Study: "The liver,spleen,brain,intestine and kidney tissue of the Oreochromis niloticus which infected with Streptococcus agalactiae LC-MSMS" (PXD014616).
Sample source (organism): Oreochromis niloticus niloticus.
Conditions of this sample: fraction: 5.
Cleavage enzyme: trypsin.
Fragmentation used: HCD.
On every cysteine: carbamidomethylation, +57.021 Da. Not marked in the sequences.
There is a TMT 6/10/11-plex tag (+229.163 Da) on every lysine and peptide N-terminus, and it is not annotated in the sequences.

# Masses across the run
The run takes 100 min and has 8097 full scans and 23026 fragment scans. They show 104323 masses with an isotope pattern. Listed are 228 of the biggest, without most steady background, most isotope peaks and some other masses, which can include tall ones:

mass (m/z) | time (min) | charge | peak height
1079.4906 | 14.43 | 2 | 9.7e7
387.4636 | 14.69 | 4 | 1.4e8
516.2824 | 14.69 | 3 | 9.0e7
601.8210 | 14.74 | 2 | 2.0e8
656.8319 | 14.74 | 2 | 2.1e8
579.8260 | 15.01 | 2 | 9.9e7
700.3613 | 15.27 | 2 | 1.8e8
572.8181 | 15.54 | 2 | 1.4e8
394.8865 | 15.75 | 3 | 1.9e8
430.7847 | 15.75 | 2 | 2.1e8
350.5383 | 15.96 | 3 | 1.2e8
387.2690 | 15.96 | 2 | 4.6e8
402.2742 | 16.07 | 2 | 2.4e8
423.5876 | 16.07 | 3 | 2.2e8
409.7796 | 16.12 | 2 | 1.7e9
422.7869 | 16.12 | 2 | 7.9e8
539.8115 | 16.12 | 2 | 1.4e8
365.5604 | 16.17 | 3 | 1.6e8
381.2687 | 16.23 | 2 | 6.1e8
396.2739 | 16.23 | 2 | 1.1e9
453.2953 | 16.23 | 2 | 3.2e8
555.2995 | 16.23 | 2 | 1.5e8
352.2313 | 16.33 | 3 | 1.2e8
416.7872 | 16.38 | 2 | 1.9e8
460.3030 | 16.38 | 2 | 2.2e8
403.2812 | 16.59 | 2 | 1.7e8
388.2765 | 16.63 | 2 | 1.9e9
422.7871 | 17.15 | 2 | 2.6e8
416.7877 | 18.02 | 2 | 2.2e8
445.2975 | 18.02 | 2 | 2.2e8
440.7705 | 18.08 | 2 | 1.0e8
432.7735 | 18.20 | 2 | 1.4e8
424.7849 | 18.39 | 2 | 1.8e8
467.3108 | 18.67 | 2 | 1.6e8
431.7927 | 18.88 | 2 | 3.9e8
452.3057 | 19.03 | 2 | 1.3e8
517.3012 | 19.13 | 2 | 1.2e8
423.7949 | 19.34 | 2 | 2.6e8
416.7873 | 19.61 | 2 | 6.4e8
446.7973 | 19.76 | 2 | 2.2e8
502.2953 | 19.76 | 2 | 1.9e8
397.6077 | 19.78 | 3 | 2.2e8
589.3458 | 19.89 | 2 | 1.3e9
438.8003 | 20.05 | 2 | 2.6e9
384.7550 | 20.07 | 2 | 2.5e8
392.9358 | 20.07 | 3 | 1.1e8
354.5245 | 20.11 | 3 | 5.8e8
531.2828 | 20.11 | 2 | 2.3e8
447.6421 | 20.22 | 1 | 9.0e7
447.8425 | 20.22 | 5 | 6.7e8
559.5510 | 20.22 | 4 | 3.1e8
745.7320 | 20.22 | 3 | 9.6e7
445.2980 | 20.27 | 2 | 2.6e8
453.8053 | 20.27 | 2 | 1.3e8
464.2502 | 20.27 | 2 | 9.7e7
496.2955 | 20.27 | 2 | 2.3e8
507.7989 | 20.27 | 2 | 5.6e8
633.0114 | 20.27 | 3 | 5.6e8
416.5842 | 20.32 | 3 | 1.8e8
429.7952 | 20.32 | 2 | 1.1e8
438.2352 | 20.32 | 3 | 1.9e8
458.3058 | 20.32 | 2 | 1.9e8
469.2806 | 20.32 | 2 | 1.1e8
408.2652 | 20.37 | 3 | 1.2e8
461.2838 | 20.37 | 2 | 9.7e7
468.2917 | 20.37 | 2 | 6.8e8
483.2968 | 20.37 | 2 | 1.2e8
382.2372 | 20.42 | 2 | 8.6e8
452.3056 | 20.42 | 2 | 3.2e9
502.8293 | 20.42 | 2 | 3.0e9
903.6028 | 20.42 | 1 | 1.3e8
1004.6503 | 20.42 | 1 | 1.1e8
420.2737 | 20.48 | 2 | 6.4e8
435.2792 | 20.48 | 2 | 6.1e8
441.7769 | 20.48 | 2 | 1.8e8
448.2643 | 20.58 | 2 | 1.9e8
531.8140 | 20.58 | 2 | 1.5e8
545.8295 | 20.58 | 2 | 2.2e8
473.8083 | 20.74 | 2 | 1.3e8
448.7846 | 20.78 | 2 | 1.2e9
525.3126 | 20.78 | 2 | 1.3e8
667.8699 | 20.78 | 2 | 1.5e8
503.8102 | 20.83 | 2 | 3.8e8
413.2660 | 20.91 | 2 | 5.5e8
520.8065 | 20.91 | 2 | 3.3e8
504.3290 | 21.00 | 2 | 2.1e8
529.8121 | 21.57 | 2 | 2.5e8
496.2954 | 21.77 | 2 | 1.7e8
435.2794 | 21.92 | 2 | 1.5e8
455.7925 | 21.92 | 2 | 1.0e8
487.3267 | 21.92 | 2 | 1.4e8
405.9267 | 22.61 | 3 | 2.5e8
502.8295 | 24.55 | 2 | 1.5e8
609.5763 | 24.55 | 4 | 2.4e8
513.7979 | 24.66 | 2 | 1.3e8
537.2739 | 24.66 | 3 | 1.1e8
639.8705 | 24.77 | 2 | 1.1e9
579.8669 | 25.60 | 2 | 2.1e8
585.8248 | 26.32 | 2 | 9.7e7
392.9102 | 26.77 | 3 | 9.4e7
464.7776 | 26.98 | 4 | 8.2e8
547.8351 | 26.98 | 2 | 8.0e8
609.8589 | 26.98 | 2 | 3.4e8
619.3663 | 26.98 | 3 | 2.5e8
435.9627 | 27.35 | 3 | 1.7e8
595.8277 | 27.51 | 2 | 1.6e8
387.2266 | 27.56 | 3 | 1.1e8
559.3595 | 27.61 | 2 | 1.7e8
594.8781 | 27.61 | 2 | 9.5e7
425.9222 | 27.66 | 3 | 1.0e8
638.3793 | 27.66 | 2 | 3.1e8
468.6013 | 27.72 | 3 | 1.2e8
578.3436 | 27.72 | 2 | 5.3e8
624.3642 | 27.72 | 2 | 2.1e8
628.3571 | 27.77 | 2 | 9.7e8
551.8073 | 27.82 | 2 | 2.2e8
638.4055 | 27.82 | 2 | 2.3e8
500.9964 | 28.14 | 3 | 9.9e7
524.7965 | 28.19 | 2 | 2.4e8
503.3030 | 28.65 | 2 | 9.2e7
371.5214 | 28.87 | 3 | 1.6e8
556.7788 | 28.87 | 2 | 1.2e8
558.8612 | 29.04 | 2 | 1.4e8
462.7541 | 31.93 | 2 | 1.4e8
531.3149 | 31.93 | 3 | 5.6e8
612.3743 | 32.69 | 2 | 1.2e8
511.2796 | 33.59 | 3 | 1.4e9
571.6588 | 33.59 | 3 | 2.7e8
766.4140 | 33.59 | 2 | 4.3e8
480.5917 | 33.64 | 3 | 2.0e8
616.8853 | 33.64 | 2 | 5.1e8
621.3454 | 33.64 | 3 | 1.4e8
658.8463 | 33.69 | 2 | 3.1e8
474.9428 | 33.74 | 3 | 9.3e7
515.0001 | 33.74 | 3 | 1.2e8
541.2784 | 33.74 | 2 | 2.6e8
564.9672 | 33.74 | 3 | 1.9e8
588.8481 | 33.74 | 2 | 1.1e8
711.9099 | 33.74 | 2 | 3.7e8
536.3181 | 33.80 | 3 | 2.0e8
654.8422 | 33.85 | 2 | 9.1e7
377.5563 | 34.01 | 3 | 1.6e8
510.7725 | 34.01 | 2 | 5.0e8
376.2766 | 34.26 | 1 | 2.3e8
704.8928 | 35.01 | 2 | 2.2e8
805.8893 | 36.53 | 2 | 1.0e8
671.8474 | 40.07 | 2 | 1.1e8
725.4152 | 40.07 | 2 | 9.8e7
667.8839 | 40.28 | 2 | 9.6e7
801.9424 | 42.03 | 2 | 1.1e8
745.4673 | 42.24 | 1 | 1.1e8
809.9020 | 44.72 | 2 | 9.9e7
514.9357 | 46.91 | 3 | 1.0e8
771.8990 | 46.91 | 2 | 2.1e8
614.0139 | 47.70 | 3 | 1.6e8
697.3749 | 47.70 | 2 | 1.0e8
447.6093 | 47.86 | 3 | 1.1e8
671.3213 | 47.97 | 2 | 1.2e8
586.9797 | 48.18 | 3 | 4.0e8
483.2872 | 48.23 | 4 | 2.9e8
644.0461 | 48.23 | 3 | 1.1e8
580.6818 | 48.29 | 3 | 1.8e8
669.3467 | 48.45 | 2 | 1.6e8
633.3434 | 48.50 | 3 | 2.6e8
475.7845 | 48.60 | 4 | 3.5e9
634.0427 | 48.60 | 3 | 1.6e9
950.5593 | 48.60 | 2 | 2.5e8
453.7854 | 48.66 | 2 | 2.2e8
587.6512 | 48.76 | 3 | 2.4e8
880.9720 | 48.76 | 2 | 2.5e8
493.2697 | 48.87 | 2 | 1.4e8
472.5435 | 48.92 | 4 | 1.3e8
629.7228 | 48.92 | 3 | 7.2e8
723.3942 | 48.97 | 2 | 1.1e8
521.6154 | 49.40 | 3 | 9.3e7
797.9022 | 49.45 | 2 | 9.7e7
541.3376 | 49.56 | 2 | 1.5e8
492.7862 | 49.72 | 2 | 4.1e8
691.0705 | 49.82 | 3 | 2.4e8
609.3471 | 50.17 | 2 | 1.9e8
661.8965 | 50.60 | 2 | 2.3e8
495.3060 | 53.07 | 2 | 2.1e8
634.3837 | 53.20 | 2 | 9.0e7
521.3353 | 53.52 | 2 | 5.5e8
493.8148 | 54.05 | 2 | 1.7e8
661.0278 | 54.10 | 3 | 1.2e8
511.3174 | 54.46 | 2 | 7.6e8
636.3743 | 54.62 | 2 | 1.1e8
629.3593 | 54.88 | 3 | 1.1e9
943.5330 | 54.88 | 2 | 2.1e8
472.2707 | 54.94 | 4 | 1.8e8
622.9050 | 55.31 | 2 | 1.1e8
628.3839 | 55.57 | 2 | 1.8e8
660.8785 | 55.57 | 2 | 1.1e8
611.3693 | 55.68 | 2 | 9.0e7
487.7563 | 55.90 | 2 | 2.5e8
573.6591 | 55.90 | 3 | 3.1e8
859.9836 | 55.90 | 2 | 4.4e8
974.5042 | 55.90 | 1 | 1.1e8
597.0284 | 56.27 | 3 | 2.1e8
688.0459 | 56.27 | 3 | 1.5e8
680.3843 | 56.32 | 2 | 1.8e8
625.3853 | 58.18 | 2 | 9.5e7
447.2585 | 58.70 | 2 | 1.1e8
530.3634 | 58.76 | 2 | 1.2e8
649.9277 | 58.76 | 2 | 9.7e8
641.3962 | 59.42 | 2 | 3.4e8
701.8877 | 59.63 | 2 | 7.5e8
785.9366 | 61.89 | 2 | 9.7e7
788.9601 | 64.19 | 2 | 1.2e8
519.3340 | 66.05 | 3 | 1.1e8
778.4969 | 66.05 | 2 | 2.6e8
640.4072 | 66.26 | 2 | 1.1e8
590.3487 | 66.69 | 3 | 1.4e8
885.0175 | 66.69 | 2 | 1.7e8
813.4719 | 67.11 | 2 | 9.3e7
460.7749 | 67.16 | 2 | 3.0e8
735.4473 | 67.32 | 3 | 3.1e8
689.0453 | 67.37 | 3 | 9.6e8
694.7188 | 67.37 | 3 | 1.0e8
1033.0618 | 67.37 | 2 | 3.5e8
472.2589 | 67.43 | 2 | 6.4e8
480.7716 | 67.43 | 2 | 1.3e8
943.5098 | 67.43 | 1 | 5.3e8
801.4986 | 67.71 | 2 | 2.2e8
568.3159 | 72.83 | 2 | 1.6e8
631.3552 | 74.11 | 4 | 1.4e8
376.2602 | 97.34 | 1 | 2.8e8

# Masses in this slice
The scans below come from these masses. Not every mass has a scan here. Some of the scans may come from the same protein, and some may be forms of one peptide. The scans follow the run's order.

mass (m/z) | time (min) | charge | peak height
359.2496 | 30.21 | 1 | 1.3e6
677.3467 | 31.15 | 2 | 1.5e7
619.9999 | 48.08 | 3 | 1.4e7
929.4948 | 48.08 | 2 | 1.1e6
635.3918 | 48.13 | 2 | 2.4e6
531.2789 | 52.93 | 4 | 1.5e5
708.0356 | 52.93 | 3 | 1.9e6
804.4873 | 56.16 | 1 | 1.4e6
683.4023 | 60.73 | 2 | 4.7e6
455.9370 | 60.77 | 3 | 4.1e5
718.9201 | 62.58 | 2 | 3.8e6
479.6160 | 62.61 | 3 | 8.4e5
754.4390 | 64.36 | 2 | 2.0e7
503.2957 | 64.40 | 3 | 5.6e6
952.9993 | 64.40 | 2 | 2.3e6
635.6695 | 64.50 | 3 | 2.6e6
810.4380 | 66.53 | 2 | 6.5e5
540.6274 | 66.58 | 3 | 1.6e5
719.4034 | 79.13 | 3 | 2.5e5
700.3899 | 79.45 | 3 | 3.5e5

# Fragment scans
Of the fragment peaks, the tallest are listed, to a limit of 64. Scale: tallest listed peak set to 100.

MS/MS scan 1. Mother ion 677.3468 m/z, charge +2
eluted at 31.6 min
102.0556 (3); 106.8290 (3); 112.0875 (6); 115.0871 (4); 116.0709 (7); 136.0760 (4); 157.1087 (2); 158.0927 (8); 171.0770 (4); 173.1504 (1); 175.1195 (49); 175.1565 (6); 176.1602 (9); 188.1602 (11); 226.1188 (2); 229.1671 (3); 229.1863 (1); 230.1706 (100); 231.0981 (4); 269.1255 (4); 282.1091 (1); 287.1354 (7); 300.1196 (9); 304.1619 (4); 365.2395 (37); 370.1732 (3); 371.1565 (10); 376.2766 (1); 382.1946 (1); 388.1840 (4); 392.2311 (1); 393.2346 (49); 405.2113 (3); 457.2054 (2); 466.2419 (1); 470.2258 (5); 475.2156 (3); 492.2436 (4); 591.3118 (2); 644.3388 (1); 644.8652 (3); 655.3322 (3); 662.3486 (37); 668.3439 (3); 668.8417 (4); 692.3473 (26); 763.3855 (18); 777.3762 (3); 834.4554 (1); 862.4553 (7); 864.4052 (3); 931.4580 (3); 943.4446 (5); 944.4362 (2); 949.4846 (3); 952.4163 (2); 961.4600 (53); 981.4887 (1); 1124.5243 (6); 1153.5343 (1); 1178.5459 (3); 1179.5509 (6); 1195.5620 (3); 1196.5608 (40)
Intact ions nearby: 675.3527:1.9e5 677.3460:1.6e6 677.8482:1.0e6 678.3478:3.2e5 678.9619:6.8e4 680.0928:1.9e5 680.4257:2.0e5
Candidates, best first:
1) YPSDAVSTER	99%
Protein: Transketolase (TKTL2, A0A669DGC0)
Ions assigned: 230.17 tag ion; 961.46 y9; 175.12 y1; 393.23 b1; 662.35 y6; 365.24 a1; 692.35 b4; 763.39 b5; 371.16 PSDA internal; 300.12 PSD internal; 158.09 y1-NH3; 862.46 b6; 287.14 y2-NH3; 112.09 immonium R-NH3; 470.23 PSDAV internal; 943.44 y9-H2O; 231.10 TE internal; 388.18 y3-NH3; 304.16 y2; 136.08 immonium Y; 492.24 y4; 668.84 precursor-H2O 2+ 13C; 949.48 b7; 668.34 precursor-H2O 2+; 475.22 y4-NH3; 102.06 immonium E; 405.21 y3; 777.38 y7; 864.41 y8; 591.31 y5; 944.44 y9-NH3; 157.11 y1-H2O; 644.34 y6-H2O; 834.46 a6; 282.11 PSD-H2O internal

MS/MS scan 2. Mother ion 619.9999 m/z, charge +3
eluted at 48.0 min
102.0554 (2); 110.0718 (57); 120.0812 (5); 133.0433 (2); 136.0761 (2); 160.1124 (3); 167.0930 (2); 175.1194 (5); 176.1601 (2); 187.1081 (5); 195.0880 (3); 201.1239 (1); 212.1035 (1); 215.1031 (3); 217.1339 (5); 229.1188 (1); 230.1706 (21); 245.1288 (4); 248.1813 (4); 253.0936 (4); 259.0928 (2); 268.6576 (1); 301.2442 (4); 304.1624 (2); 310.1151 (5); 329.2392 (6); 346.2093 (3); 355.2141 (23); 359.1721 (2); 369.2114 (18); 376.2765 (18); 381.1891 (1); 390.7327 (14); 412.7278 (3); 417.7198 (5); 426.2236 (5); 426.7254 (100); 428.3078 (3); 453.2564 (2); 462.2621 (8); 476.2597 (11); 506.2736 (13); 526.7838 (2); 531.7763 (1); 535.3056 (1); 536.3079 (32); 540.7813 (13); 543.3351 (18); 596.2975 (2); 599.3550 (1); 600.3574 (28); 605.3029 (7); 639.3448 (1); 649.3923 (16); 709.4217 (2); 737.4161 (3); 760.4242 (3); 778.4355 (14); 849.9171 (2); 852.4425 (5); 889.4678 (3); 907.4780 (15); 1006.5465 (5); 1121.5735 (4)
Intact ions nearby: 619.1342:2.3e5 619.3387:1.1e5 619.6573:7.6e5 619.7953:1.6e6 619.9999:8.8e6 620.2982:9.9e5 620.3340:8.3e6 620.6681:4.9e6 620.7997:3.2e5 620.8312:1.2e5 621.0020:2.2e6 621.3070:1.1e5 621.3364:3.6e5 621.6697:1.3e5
Candidates, best first:
1) VVDGHDVEELCK	99%
Protein: Transketolase (TKTL2, A0A669DGC0)
Ions assigned: 426.73 b6 2+; 110.07 immonium H; 536.31 y2; 600.36 b4; 230.17 tag ion; 376.28 y1; 369.21 b5 2+; 543.34 b3; 649.39 y3; 907.48 y5; 778.44 y4; 540.78 b8 2+; 476.26 b7 2+; 605.30 b9 2+; 329.24 b1; 417.72 b6-H2O 2+; 852.44 b6; 310.12 DGH internal; 1006.55 y6; 187.11 VD-CO internal; 301.24 a1; 253.09 HD internal; 1121.57 y7; 195.09 GH internal; 889.47 y5-H2O; 428.31 b2; 760.42 y4-H2O; 737.42 b5; 215.10 VD internal; 709.42 a5; 167.09 GH-CO internal; 259.09 EE internal; 133.04 immonium C(cam); 102.06 immonium E; 596.30 b9-H2O 2+; 268.66 y2 2+; 229.12 VE internal; 531.78 b8-H2O 2+; 201.12 VE-CO internal

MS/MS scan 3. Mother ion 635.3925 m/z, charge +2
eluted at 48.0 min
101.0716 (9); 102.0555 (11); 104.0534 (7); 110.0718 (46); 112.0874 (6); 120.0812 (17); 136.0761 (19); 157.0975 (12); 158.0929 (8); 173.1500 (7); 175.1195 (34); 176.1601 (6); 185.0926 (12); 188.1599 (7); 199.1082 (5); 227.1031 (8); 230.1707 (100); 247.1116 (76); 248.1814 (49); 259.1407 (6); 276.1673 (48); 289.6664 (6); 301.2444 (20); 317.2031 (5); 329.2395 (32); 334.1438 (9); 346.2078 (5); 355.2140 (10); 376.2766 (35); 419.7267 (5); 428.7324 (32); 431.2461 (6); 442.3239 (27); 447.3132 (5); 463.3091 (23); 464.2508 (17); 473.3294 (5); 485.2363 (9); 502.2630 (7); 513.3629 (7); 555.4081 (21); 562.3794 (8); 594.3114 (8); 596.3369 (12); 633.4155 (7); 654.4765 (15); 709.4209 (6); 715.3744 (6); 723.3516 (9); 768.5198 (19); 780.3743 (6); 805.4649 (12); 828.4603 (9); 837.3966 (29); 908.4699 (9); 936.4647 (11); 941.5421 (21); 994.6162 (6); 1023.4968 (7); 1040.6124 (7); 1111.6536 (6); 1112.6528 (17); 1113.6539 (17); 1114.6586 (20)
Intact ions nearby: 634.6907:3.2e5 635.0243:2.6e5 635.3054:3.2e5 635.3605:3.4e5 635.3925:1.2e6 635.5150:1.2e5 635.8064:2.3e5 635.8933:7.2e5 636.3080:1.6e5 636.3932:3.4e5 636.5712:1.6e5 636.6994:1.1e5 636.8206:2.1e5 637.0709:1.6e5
Candidates, best first:
1) VIIVNPETR	99%
Protein: Disco-interacting protein 2 homolog Bb (dip2bb, A0A669BL31)
Ions assigned: 230.17 tag ion; 276.17 y2; 175.12 y1; 329.24 b1; 442.32 b2; 941.54 y8; 555.41 b3; 301.24 a1; 768.52 b5; 654.48 b4; 102.06 immonium E; 828.46 y7; 485.24 y4-NH3; 158.09 y1-NH3; 502.26 y4; 112.09 immonium R-NH3; 994.62 b7; 715.37 y6; 259.14 y2-NH3

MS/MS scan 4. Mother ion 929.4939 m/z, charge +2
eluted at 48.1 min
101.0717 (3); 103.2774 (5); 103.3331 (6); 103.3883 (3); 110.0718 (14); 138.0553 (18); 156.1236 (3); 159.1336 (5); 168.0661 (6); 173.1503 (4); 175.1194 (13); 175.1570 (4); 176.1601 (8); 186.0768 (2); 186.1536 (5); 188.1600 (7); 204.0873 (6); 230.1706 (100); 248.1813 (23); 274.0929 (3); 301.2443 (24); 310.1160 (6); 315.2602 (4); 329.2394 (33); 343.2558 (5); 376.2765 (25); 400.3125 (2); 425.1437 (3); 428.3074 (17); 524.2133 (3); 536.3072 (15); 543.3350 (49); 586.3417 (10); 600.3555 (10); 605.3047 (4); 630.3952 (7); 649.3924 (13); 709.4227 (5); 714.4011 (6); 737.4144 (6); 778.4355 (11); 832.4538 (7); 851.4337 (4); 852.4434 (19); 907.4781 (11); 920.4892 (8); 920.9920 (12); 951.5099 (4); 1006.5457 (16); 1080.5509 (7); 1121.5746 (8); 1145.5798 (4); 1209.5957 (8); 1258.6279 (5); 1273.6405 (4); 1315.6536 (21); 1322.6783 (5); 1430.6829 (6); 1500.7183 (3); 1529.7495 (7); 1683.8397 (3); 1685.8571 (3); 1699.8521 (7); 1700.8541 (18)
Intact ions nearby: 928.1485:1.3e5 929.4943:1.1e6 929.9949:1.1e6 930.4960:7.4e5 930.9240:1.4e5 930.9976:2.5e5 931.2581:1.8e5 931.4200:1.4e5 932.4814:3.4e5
The same neutral mass as scan 2, at another charge and at about the same time. Recurring here: scan 2's b9 2+, y1, y2, y3, y4, y5, y6 and y7.
Candidates, best first:
1) VVDGHDVEELCK	99%
Protein: Transketolase (TKTL2, A0A669DGC0)
Ions assigned: 230.17 tag ion; 543.34 b3; 329.24 b1; 376.28 y1; 301.24 a1; 1315.65 y9; 852.44 b6; 428.31 b2; 1006.55 y6; 536.31 y2; 110.07 immonium H; 649.39 y3; 920.99 precursor-H2O 2+ 13C; 778.44 y4; 907.48 y5; 600.36 b4; 1121.57 y7; 920.49 precursor-H2O 2+; 1209.60 b9; 1080.55 b8; 1529.75 y11; 1430.68 y10; 310.12 DGH internal; 737.41 b5; 709.42 a5; 1322.68 b10; 1258.63 y8; 951.51 b7; 605.30 b9 2+; 425.14 DGHD internal; 400.31 a2

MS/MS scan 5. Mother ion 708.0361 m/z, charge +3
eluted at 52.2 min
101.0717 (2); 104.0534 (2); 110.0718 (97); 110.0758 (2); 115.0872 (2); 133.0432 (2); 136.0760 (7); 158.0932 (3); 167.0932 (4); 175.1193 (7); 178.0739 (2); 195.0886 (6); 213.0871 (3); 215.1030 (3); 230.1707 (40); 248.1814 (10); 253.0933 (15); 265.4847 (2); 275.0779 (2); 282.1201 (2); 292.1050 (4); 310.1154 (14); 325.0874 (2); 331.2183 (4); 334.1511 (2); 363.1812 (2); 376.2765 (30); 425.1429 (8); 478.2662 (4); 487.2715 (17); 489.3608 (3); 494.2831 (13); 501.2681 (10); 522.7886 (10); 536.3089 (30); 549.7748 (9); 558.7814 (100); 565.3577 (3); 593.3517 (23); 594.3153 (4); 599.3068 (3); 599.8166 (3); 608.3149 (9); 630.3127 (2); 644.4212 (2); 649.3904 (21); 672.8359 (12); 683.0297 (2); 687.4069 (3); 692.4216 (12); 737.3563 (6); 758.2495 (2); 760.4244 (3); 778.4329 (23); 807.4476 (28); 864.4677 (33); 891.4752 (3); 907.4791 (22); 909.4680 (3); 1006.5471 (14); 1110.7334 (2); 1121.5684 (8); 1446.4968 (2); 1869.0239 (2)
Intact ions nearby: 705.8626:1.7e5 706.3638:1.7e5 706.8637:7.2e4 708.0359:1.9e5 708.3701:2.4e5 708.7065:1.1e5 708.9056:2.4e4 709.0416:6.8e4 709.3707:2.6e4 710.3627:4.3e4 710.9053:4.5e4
Against scan 2, this peptide measures about 264.11 Da heavier. Shared peaks include that scan's y1, y2, y3, y4, y5, y6 and y7. Moved by the same mass, divided by the ion's charge: scan 2's b1 to 593.35 (b3 here), b2 to 692.42 (b4 here), b3 to 807.45 (b5 here), b4 to 864.47 (b6 here), b5 2+ to 501.27 (b7 2+ here).
Candidates, best first:
1) TYVVDGHDVEELCK	99%
Protein: Transketolase (TKTL2, A0A669DGC0)
Ions assigned: 558.78 b8 2+; 110.07 immonium H; 230.17 tag ion; 864.47 b6; 536.31 y2; 376.28 y1; 807.45 b5; 593.35 b3; 778.43 y4; 907.48 y5; 649.39 y3; 253.09 HD internal; 1006.55 y6; 310.12 DGH internal; 494.28 b2; 672.84 b10 2+; 692.42 b4; 501.27 b7 2+; 549.77 b8-H2O 2+; 608.31 b9 2+; 1121.57 y7; 425.14 DGHD internal; 136.08 immonium Y; 737.36 b11 2+; 195.09 GH internal; 167.09 GH-CO internal; 331.22 b1; 215.10 VD internal; 565.36 a3; 760.42 y4-H2O; 599.31 b9-H2O 2+; 133.04 immonium C(cam)

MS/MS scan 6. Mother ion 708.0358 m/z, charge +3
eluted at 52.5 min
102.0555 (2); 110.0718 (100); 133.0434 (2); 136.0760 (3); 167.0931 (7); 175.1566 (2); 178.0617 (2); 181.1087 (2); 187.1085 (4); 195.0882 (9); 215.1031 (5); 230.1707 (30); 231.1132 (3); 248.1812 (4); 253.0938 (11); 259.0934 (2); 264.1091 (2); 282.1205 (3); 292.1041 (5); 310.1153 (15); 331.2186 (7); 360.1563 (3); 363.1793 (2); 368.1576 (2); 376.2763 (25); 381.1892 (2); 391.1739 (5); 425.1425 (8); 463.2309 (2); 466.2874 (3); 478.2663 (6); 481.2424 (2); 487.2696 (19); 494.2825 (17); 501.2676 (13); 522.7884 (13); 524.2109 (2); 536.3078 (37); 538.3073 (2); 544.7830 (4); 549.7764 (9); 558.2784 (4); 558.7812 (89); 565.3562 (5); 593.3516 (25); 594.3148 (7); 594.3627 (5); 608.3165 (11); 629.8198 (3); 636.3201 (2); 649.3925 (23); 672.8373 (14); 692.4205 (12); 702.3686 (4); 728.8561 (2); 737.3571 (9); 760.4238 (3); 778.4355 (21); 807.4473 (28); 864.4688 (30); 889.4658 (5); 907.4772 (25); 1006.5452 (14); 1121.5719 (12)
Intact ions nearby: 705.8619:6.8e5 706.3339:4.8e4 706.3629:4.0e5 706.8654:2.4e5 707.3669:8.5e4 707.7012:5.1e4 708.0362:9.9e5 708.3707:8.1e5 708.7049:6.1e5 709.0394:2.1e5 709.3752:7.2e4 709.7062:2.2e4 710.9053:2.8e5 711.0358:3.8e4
Same precursor as scan 5 and at about the same time. Shared peaks include that scan's b11 2+, y1, y2, y3, y4, y5, y6 and y7.
Candidates, best first:
1) TYVVDGHDVEELCK	99%
Protein: Transketolase (TKTL2, A0A669DGC0)
Ions assigned: 110.07 immonium H; 558.78 b8 2+; 536.31 y2; 864.47 b6; 230.17 tag ion; 807.45 b5; 376.28 y1; 907.48 y5; 593.35 b3; 649.39 y3; 778.44 y4; 494.28 b2; 310.12 DGH internal; 1006.55 y6; 672.84 b10 2+; 501.27 b7 2+; 692.42 b4; 1121.57 y7; 608.32 b9 2+; 253.09 HD internal; 737.36 b11 2+; 195.09 GH internal; 549.78 b8-H2O 2+; 425.14 DGHD internal; 167.09 GH-CO internal; 331.22 b1; 565.36 a3; 215.10 VD internal; 889.47 y5-H2O; 187.11 VD-CO internal; 760.42 y4-H2O; 136.08 immonium Y; 466.29 a2; 629.82 y8 2+; 259.09 EE internal; 102.06 immonium E; 133.04 immonium C(cam)

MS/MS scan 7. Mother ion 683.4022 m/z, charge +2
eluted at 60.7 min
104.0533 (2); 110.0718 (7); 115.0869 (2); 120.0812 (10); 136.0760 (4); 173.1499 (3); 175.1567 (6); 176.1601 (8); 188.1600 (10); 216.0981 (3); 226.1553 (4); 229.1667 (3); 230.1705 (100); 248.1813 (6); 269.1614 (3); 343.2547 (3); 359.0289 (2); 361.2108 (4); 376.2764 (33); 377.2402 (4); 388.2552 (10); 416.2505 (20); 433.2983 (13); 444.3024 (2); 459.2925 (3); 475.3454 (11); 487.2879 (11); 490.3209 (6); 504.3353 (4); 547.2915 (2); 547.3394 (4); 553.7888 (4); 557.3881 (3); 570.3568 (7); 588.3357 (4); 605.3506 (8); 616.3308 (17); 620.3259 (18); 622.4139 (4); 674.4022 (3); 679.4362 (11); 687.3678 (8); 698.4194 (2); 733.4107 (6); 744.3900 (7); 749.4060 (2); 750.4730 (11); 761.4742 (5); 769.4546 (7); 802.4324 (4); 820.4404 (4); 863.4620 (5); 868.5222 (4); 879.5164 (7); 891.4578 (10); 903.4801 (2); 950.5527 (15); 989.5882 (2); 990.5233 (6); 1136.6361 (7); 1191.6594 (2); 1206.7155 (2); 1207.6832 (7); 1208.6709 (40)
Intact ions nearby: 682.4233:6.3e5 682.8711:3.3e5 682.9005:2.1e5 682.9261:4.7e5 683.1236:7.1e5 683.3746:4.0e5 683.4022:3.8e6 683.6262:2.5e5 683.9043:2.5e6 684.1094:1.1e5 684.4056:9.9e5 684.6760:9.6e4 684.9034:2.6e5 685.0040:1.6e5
Candidates, best first:
1) WAEAGFVK	99%
Protein: Transketolase (TKTL2, A0A669DGC0)
Ions assigned: 230.17 tag ion; 376.28 y1; 416.25 b1; 616.33 b3; 950.55 y7; 750.47 y5; 475.35 y2; 679.44 y4; 487.29 b2; 388.26 a1; 120.08 immonium F; 891.46 b6; 687.37 b4; 744.39 b5; 879.52 y6; 990.52 b7; 863.46 a6; 588.34 a3; 622.41 y3; 674.40 precursor-H2O 2+; 459.29 a2

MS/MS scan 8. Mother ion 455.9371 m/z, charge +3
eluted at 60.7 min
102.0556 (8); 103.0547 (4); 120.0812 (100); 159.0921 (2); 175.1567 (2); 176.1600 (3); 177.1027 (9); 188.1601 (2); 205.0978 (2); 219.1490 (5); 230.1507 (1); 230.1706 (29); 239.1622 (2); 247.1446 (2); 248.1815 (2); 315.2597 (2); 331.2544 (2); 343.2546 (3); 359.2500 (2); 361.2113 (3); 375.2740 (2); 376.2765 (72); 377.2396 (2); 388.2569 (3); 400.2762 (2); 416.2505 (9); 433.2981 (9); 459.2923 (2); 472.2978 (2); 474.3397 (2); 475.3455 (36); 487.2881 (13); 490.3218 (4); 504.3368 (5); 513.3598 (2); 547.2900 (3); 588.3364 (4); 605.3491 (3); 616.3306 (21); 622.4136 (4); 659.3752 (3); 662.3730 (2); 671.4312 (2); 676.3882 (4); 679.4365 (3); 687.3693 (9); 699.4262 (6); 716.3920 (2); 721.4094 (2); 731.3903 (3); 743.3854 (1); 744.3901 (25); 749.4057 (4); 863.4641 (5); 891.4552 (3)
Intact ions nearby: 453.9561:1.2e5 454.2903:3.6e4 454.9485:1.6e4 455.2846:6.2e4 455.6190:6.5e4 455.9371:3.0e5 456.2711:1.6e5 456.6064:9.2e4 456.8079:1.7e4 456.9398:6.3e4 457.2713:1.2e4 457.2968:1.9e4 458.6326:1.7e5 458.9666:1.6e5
The same neutral mass as scan 7, in a different charge state and at about the same time. The peaks in common include that scan's b3, b4, b5, b6, y1, y2, y3 and y4.
Candidates, best first:
1) WAEAGFVK	99%
Protein: Transketolase (TKTL2, A0A669DGC0)
Ions assigned: 120.08 immonium F; 376.28 y1; 475.35 y2; 230.17 tag ion; 744.39 b5; 616.33 b3; 487.29 b2; 687.37 b4; 416.25 b1; 177.10 GF-CO internal; 102.06 immonium E; 863.46 a6; 219.15 FV-CO internal; 588.34 a3; 622.41 y3; 679.44 y4; 891.46 b6; 388.26 a1; 659.38 a4; 205.10 GF internal; 247.14 FV internal; 716.39 a5; 459.29 a2; 359.25 y1-NH3; 159.09 immonium W

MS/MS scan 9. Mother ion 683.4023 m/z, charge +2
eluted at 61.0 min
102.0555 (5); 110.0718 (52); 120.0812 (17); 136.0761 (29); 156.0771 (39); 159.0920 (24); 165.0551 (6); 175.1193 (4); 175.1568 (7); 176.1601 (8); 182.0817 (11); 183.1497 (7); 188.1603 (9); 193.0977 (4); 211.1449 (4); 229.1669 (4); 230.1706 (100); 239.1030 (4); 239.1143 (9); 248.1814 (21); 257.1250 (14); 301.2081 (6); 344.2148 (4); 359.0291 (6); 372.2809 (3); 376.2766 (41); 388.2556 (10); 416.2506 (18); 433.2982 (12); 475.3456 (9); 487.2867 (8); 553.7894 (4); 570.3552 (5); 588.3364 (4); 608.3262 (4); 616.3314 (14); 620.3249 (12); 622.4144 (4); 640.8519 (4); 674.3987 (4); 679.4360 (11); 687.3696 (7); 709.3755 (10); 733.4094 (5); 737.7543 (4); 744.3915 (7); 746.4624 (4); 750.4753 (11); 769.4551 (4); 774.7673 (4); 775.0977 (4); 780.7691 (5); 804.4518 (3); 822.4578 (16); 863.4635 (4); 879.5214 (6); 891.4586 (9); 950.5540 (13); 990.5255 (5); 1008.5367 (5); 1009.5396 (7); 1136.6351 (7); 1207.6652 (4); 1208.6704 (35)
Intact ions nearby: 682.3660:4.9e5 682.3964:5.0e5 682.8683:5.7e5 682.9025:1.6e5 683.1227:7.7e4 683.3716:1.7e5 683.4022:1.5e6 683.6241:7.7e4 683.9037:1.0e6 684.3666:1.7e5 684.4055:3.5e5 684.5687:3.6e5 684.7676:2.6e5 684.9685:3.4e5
Same precursor as scan 7 and at about the same time. Shared peaks include that scan's b7, y1, y2, y3, y4, y5, y6 and y7.
Candidates, best first:
1) WAEAGFVK	99%
Protein: Transketolase (TKTL2, A0A669DGC0)
Ions assigned: 230.17 tag ion; 376.28 y1; 159.09 immonium W; 416.25 b1; 120.08 immonium F; 616.33 b3; 950.55 y7; 750.48 y5; 679.44 y4; 388.26 a1; 475.35 y2; 891.46 b6; 487.29 b2; 744.39 b5; 687.37 b4; 879.52 y6; 102.06 immonium E; 990.53 b7; 863.46 a6; 622.41 y3; 674.40 precursor-H2O 2+; 588.34 a3

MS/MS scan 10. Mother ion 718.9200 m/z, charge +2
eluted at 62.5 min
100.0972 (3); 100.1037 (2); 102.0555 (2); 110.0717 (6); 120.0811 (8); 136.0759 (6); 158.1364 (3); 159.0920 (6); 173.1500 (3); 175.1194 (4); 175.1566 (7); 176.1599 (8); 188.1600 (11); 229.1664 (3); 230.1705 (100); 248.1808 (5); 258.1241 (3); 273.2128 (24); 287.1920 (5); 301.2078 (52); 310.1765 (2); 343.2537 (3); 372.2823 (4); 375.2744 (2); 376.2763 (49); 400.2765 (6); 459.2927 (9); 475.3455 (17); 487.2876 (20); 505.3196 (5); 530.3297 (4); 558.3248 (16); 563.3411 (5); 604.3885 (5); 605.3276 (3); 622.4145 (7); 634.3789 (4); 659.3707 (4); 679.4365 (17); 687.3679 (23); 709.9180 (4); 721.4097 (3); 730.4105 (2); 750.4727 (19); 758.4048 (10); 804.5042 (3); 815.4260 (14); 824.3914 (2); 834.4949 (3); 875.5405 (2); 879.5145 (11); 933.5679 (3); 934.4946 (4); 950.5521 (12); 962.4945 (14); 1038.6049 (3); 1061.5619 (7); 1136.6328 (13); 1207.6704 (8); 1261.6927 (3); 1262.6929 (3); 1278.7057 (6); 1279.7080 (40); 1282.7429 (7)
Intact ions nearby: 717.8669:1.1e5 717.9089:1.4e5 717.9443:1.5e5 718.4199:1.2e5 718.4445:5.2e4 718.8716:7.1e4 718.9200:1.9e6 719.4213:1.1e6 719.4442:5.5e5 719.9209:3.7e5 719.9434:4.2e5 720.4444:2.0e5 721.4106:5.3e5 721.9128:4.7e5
Relative to scan 9, this peptide measures about 71.04 Da heavier. Recurring here: that scan's y1, y2, y3, y4, y5, y6 and y7. Shifted by that mass: that scan's b1 to 487.29 (b2 here), b2 to 558.32 (b3 here), b3 to 687.37 (b4 here), b4 to 758.40 (b5 here), b5 to 815.43 (b6 here).
Candidates, best first:
1) AWAEAGFVK	99%
Protein: Transketolase (TKTL2, A0A669DGC0)
Ions assigned: 230.17 tag ion; 301.21 b1; 376.28 y1; 273.21 a1; 687.37 b4; 487.29 b2; 750.47 y5; 475.35 y2; 679.44 y4; 558.32 b3; 815.43 b6; 962.49 b7; 1136.63 y8; 950.55 y7; 879.51 y6; 758.40 b5; 459.29 a2; 120.08 immonium F; 1061.56 b8; 622.41 y3; 159.09 immonium W; 934.49 a7; 659.37 a4; 709.92 precursor-H2O 2+; 530.33 a3; 258.12 WA internal; 730.41 a5; 102.06 immonium E

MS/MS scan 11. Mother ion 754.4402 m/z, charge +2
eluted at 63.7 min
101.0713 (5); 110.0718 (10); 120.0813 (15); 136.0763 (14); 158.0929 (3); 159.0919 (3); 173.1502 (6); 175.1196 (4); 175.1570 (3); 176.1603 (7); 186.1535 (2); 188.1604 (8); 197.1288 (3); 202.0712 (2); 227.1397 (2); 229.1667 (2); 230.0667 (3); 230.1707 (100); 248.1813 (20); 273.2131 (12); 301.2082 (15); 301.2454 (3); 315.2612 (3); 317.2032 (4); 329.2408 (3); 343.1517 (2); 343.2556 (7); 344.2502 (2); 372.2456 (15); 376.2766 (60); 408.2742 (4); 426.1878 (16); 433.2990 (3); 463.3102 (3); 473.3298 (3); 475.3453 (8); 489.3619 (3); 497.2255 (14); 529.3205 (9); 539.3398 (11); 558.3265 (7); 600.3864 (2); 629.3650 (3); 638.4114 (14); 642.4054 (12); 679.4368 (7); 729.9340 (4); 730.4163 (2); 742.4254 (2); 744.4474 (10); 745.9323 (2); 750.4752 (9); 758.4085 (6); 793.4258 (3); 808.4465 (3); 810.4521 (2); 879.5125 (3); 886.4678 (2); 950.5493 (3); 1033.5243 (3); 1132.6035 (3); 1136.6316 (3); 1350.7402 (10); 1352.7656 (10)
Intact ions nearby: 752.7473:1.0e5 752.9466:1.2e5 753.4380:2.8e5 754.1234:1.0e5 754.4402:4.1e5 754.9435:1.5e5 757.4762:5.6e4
Compared with scan 10, the neutral mass is about 71.04 Da heavier. Shared peaks include that scan's b1, y1, y2, y4, y5, y6, y7 and y8. Shifted by that mass: scan 10's b2 to 558.33 (b3 here), b3 to 629.37 (b4 here), b4 to 758.41 (b5 here), b6 to 886.47 (b7 here), b7 to 1033.52 (b8 here).
Candidates, best first:
1) AAWAEAGFVK	99%
Protein: Transketolase (TKTL2, A0A669DGC0)
Ions assigned: 230.17 tag ion; 376.28 y1; 372.25 b2; 120.08 immonium F; 301.21 b1; 273.21 a1; 750.48 y5; 475.35 y2; 558.33 b3; 679.44 y4; 758.41 b5; 879.51 y6; 1136.63 y8; 629.37 b4; 159.09 immonium W; 950.55 y7; 1033.52 b8; 1132.60 b9; 745.93 precursor-NH3 2+; 344.25 a2; 886.47 b7

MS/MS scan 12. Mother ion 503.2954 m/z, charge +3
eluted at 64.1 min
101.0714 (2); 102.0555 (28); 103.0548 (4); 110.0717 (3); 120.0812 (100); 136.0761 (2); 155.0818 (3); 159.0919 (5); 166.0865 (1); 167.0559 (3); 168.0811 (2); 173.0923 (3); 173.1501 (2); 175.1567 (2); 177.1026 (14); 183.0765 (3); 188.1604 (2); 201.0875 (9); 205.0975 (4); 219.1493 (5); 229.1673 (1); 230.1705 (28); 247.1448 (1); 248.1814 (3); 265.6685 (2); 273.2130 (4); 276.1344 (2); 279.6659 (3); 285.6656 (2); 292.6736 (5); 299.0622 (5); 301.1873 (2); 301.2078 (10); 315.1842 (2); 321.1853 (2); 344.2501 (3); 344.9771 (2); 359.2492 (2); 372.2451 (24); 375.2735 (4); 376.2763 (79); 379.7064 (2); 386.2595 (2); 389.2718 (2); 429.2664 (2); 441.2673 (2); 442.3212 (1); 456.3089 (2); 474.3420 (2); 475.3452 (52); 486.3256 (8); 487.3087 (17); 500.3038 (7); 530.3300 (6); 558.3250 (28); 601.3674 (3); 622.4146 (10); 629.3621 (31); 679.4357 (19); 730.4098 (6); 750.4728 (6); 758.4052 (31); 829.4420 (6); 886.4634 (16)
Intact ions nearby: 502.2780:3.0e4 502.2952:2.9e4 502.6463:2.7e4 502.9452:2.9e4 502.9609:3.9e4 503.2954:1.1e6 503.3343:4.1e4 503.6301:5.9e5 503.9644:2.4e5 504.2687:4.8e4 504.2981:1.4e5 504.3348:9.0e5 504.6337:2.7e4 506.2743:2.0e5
The same neutral mass as scan 11, in a different charge state and at about the same time. The peaks in common include scan 11's b3, b4, b5, b7, y1, y2, y4 and y5.
Candidates, best first:
1) AAWAEAGFVK	99%
Protein: Transketolase (TKTL2, A0A669DGC0)
Ions assigned: 120.08 immonium F; 376.28 y1; 475.35 y2; 629.36 b4; 758.41 b5; 102.06 immonium E; 230.17 tag ion; 558.33 b3; 372.25 b2; 679.44 y4; 886.46 b7; 177.10 GF-CO internal; 301.21 b1; 622.41 y3; 201.09 AE internal; 750.47 y5; 730.41 a5; 829.44 b6; 530.33 a3; 159.09 immonium W; 219.15 FV-CO internal; 205.10 GF internal; 273.21 a1; 344.25 a2; 173.09 AE-CO internal; 601.37 a4; 183.08 AE-H2O internal; 276.13 AGF internal; 359.25 y1-NH3; 247.14 FV internal

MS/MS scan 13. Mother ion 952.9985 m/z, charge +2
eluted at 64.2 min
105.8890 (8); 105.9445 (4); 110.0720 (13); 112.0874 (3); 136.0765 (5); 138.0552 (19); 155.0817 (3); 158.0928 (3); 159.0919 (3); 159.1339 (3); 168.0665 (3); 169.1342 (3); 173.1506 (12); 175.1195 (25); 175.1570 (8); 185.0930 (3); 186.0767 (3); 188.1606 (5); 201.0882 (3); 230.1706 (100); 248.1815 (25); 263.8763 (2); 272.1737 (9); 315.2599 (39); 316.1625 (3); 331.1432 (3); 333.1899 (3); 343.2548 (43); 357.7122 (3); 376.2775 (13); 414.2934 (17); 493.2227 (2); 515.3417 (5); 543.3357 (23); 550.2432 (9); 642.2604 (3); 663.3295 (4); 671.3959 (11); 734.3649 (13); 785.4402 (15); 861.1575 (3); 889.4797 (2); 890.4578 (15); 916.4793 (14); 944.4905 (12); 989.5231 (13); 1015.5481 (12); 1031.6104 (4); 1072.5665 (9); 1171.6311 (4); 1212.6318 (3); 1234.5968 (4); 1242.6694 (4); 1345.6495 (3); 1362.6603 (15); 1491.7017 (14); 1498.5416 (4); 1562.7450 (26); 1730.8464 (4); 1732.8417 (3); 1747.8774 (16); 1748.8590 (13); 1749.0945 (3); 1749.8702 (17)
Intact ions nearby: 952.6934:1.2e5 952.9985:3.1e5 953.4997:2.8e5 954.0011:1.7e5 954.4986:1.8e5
Candidates, best first:
1) IAEQNMVGVAIGCASR	99%
Protein: Transketolase (TKTL2, A0A669DGC0)
Ions assigned: 230.17 tag ion; 343.25 b1; 315.26 a1; 1562.75 y15; 175.12 y1; 543.34 b3; 414.29 b2; 1362.66 y13; 890.46 y9; 785.44 b5; 1491.70 y14; 916.48 b6; 734.36 y7; 989.52 y10; 1015.55 b7; 944.49 precursor-NH3 2+; 671.40 b4; 550.24 y5; 1072.57 b8; 515.34 a3; 1171.63 b9; 1234.60 y12; 1242.67 b10; 663.33 y6; 1345.65 y13-NH3; 331.14 IGC internal; 201.09 AE internal; 158.09 y1-NH3; 333.19 y3; 112.09 immonium R-NH3; 316.16 y3-NH3; 493.22 y4

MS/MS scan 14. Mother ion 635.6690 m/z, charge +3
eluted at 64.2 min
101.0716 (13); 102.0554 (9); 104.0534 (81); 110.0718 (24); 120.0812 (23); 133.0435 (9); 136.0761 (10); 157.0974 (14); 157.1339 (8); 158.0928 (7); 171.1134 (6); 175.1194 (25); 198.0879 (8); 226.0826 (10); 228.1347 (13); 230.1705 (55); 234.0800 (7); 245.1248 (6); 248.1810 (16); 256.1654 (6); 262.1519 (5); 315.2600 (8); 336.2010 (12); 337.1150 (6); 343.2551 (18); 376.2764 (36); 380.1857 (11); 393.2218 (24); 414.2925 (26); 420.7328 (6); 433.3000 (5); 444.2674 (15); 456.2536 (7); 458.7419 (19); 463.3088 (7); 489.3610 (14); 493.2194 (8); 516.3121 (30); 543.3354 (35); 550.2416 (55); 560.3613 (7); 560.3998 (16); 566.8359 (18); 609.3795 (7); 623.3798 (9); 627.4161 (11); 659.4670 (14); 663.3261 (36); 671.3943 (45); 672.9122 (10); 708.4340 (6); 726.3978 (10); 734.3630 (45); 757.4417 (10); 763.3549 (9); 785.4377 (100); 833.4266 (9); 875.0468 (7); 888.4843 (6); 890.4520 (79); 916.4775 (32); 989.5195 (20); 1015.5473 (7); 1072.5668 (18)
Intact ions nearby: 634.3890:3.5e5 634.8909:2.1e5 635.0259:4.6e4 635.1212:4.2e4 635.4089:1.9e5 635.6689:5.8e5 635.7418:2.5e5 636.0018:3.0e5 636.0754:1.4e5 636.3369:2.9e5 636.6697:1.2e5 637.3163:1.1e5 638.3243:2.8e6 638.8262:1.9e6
Same neutral mass as scan 13, in a different charge state and at about the same time. Recurring here: scan 13's b8, y1, y4, y5, y6, y7, y9 and y10.
Candidates, best first:
1) IAEQNMVGVAIGCASR	99%
Protein: Transketolase (TKTL2, A0A669DGC0)
Ions assigned: 785.44 b5; 104.05 immonium M; 890.45 y9; 230.17 tag ion; 550.24 y5; 734.36 y7; 671.39 b4; 663.33 y6; 543.34 b3; 916.48 b6; 414.29 b2; 175.12 y1; 989.52 y10; 343.26 b1; 1072.57 b8; 157.10 VG internal; 101.07 immonium Q; 228.13 GVA internal; 757.44 a5; 133.04 immonium C(cam); 833.43 y8; 102.06 immonium E; 315.26 a1; 493.22 y4; 1015.55 b7; 158.09 y1-NH3; 888.48 a6; 171.11 VA internal; 245.12 y2-NH3; 256.17 VGV internal; 262.15 y2

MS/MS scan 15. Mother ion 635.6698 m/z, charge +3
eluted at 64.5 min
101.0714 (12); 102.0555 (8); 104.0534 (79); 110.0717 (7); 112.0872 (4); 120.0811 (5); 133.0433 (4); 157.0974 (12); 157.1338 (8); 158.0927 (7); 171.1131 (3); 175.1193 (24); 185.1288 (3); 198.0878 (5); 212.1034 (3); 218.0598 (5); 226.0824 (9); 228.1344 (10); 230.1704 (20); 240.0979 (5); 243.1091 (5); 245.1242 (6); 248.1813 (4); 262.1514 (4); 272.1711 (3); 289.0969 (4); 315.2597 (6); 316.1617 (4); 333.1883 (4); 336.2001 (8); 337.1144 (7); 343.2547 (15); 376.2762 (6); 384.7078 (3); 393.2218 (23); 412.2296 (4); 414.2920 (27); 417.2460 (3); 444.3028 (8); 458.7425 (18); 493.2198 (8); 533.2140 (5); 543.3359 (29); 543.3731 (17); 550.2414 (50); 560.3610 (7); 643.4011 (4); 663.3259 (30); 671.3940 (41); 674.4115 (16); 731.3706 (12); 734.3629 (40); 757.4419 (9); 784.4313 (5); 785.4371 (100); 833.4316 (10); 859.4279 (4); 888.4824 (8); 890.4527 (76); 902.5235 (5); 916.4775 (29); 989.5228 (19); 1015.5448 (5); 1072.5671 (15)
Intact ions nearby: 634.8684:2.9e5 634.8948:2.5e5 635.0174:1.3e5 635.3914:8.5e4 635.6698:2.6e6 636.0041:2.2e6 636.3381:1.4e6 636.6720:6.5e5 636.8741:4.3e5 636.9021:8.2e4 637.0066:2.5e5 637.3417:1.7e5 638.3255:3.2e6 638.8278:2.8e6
Same precursor as scan 14 and at about the same time. Shared peaks include that scan's y2, y4, y5, y6, y7, y8, y9 and y10.
Candidates, best first:
1) IAEQNMVGVAIGCASR	99%
Protein: Transketolase (TKTL2, A0A669DGC0)
Ions assigned: 785.44 b5; 104.05 immonium M; 890.45 y9; 550.24 y5; 671.39 b4; 734.36 y7; 663.33 y6; 543.34 b3; 916.48 b6; 414.29 b2; 175.12 y1; 230.17 tag ion; 989.52 y10; 1072.57 b8; 343.25 b1; 157.10 VG internal; 101.07 immonium Q; 833.43 y8; 228.13 GVA internal; 757.44 a5; 493.22 y4; 102.06 immonium E; 888.48 a6; 157.13 AI-CO internal; 158.09 y1-NH3; 315.26 a1; 245.12 y2-NH3; 218.06 GC internal; 533.21 y5-NH3; 1015.54 b7; 243.11 QN internal; 333.19 y3; 262.15 y2; 316.16 y3-NH3; 133.04 immonium C(cam); 643.40 a4; 289.10 GCA internal; 112.09 immonium R-NH3; 185.13 AI internal; 171.11 VA internal

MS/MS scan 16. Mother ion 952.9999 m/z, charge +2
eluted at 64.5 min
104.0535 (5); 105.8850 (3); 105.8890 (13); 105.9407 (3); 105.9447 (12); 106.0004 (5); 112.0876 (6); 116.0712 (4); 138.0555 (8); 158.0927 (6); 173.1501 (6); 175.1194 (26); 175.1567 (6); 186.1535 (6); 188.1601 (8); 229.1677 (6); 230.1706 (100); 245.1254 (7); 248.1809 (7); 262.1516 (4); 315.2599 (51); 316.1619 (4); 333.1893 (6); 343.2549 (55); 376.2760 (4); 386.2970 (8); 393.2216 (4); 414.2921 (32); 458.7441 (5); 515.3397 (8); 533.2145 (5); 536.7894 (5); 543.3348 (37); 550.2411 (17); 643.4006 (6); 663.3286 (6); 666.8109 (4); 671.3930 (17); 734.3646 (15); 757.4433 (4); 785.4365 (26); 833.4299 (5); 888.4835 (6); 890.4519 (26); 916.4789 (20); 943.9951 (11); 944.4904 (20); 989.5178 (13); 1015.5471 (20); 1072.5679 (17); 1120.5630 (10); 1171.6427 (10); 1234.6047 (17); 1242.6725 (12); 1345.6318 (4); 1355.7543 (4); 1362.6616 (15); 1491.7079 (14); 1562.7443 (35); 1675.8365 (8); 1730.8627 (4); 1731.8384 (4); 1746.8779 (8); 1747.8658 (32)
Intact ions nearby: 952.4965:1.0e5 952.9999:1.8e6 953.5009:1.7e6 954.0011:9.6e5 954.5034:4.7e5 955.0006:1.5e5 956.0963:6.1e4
The same neutral mass as scan 14, in a different charge state and at about the same time. Shared peaks include that scan's y1, y2, y5, y6, y7, y8, y9 and y10.
Candidates, best first:
1) IAEQNMVGVAIGCASR	99%
Protein: Transketolase (TKTL2, A0A669DGC0)
Ions assigned: 230.17 tag ion; 343.25 b1; 315.26 a1; 543.33 b3; 1562.74 y15; 414.29 b2; 890.45 y9; 785.44 b5; 175.12 y1; 916.48 b6; 1015.55 b7; 944.49 precursor-NH3 2+; 671.39 b4; 1234.60 y12; 1072.57 b8; 550.24 y5; 1362.66 y13; 734.36 y7; 1491.71 y14; 989.52 y10; 1242.67 b10; 944.00 precursor-H2O 2+; 1120.56 y11; 1171.64 b9; 515.34 a3; 386.30 a2; 245.13 y2-NH3; 158.09 y1-NH3; 663.33 y6; 112.09 immonium R-NH3; 333.19 y3; 643.40 a4; 888.48 a6; 833.43 y8; 104.05 immonium M; 533.21 y5-NH3; 316.16 y3-NH3; 757.44 a5; 1345.63 y13-NH3; 1355.75 b11; 262.15 y2

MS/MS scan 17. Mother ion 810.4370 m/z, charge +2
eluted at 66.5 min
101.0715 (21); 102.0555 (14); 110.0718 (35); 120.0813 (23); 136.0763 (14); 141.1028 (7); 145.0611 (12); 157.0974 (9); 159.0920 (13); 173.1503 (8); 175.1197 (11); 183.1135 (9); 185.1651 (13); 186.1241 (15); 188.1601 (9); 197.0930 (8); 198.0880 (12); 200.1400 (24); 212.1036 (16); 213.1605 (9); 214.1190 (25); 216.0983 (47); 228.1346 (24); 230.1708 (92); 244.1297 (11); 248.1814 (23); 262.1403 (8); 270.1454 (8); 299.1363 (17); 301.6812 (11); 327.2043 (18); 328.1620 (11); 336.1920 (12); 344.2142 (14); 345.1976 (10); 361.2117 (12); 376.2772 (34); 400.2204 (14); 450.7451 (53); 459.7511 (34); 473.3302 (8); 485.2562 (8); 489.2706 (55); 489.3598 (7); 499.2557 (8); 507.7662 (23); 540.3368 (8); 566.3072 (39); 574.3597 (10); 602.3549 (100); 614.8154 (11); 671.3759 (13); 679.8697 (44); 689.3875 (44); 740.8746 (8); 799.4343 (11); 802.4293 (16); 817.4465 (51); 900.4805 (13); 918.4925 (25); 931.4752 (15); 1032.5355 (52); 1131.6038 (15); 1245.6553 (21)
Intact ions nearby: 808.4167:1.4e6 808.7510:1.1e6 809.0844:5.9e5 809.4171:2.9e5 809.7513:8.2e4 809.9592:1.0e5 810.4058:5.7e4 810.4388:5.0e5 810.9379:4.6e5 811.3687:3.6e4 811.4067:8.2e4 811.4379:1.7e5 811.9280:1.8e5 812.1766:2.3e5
Candidates, best first:
1) MGAISQTNVNLVGS	99%
Protein: Transketolase (TKTL2, A0A669DGC0)
Ions assigned: 602.35 b4; 230.17 tag ion; 489.27 b3; 1032.54 b8; 817.45 b6; 689.39 b5; 918.49 b7; 1245.66 b10; 101.07 immonium Q; 327.20 VNL internal; 1131.60 b9; 400.22 b2-H2O; 900.48 b7-H2O; 671.38 b5-H2O; 361.21 b1; 145.06 y2-H2O; 244.13 y3-H2O; 799.43 b6-H2O; 328.16 NVN internal; 574.36 a4; 262.14 y3

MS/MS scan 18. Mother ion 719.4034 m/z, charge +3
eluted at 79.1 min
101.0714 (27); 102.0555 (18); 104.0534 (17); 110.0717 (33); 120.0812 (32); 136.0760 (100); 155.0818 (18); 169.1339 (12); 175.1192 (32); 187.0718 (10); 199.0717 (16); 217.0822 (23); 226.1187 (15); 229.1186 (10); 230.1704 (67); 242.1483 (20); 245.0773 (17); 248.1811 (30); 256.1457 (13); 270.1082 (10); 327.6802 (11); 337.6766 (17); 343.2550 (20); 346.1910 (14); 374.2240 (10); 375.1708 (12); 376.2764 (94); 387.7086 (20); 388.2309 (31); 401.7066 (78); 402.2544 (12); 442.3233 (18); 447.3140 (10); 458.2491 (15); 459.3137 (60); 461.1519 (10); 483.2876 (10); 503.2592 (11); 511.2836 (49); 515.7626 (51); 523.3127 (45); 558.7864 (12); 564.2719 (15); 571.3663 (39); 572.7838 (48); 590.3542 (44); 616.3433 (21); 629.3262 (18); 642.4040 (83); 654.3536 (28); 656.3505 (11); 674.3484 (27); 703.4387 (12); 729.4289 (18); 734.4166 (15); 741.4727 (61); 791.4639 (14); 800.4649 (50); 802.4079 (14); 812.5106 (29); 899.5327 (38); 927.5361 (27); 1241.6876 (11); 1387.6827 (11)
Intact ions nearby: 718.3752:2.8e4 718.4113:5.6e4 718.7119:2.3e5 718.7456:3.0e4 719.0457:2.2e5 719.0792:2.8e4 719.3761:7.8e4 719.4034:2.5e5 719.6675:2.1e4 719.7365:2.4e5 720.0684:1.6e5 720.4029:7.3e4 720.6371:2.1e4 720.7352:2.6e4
Candidates, best first:
1) GSHYQLDNLVAILDVNR	90%
Protein: Transketolase (TKTL2, A0A669DGC0)
Ions assigned: 136.08 immonium Y; 401.71 b5 2+; 230.17 tag ion; 515.76 b7 2+; 800.46 y7; 511.28 b3; 572.78 b8 2+; 899.53 y8; 110.07 immonium H; 175.12 y1; 388.23 y3; 674.35 b4; 101.07 immonium Q; 616.34 y5; 242.15 QL internal; 729.43 y6; 629.33 b9 2+; 337.68 b4 2+; 458.25 b6 2+; 564.27 b8-NH3 2+; 802.41 b5; 256.15 b3 2+; 1241.69 y11; 503.26 y4; 483.29 a3; 229.12 LD internal; 374.22 b2

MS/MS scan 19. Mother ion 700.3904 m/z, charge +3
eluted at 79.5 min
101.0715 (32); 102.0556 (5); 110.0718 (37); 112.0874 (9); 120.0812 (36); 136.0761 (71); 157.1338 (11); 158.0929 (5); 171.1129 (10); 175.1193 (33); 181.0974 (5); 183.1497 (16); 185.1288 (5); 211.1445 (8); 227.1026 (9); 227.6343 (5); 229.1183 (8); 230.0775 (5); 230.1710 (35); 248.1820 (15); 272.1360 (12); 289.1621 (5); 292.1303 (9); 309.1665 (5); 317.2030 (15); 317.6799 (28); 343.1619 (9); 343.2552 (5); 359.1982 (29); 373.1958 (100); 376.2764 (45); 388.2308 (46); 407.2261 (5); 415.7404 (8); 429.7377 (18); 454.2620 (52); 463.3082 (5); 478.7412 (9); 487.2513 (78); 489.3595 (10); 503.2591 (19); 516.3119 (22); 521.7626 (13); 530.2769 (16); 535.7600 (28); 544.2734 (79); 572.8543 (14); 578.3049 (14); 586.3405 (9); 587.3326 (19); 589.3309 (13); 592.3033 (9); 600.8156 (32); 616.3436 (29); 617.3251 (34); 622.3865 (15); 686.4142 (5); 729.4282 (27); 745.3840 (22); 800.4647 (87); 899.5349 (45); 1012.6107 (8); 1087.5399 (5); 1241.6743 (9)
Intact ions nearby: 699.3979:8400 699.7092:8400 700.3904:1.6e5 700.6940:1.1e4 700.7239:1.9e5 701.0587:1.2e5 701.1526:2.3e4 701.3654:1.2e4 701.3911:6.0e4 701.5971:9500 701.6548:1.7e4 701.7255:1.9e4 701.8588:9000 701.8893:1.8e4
Against scan 18, this peptide measures about 57.04 Da lighter. Shared peaks include scan 18's y1, y3, y4, y5, y6, y7 and y8. Moved by the same mass, divided by the ion's charge: that scan's b5 to 745.38 (b4 here), b5 2+ to 373.20 (b4 2+ here), b6 2+ to 429.74 (b5 2+ here), b7 2+ to 487.25 (b6 2+ here), b8 2+ to 544.27 (b7 2+ here).
Candidates, best first:
1) SHYQLDNLVAILDVNR	99%
Protein: Transketolase (TKTL2, A0A669DGC0)
Ions assigned: 373.20 b4 2+; 800.46 y7; 544.27 b7 2+; 487.25 b6 2+; 136.08 immonium Y; 454.26 b2; 388.23 y3; 899.53 y8; 110.07 immonium H; 230.17 tag ion; 617.33 b3; 175.12 y1; 600.82 b8 2+; 101.07 immonium Q; 616.34 y5; 535.76 b7-NH3 2+; 729.43 y6; 745.38 b4; 503.26 y4; 429.74 b5 2+; 317.20 b1; 589.33 a3; 272.14 y2-NH3; 157.13 AI-CO internal; 171.11 VA internal; 112.09 immonium R-NH3; 478.74 b6-NH3 2+; 592.30 b8-NH3 2+; 343.16 LDN internal; 292.13 YQ internal; 1012.61 y9; 229.12 LD internal; 289.16 y2; 227.63 b2 2+; 230.08 DN internal; 158.09 y1-NH3; 1087.54 b7; 185.13 AI internal; 309.17 b3 2+

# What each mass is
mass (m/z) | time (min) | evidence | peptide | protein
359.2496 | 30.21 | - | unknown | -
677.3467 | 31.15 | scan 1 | YPSDAVSTER | TKTL2
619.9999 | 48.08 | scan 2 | VVDGHDVEELCK | TKTL2
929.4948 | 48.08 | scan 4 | VVDGHDVEELCK | TKTL2
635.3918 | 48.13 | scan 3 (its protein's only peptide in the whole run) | VIIVNPETR | dip2bb (rests on one peptide)
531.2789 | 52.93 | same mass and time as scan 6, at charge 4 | TYVVDGHDVEELCK | TKTL2
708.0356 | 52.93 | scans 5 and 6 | TYVVDGHDVEELCK | TKTL2
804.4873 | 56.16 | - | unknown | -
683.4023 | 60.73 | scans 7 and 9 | WAEAGFVK | TKTL2
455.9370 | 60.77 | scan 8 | WAEAGFVK | TKTL2
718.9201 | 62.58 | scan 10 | AWAEAGFVK | TKTL2
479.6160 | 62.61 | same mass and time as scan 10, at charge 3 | AWAEAGFVK | TKTL2
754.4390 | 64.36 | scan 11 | AAWAEAGFVK | TKTL2
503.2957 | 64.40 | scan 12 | AAWAEAGFVK | TKTL2
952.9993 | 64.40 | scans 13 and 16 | IAEQNMVGVAIGCASR | TKTL2
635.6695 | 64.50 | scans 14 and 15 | IAEQNMVGVAIGCASR | TKTL2
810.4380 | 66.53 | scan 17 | MGAISQTNVNLVGS | TKTL2
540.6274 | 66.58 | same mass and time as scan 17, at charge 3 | MGAISQTNVNLVGS | TKTL2
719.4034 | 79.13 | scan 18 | GSHYQLDNLVAILDVNR | TKTL2
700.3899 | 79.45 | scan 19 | SHYQLDNLVAILDVNR | TKTL2

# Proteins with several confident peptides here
- Scans 1, 2, 4, 5, 6, 7, 8, 9, 10, 11, 12, 13, 14, 15, 16, 17, 18 and 19: 10 peptides of Transketolase (TKTL2, A0A669DGC0). These scans cover residues 86-95, 172-188, 215-228, 367-382, 405-418 and 450-459 of its 625 residues.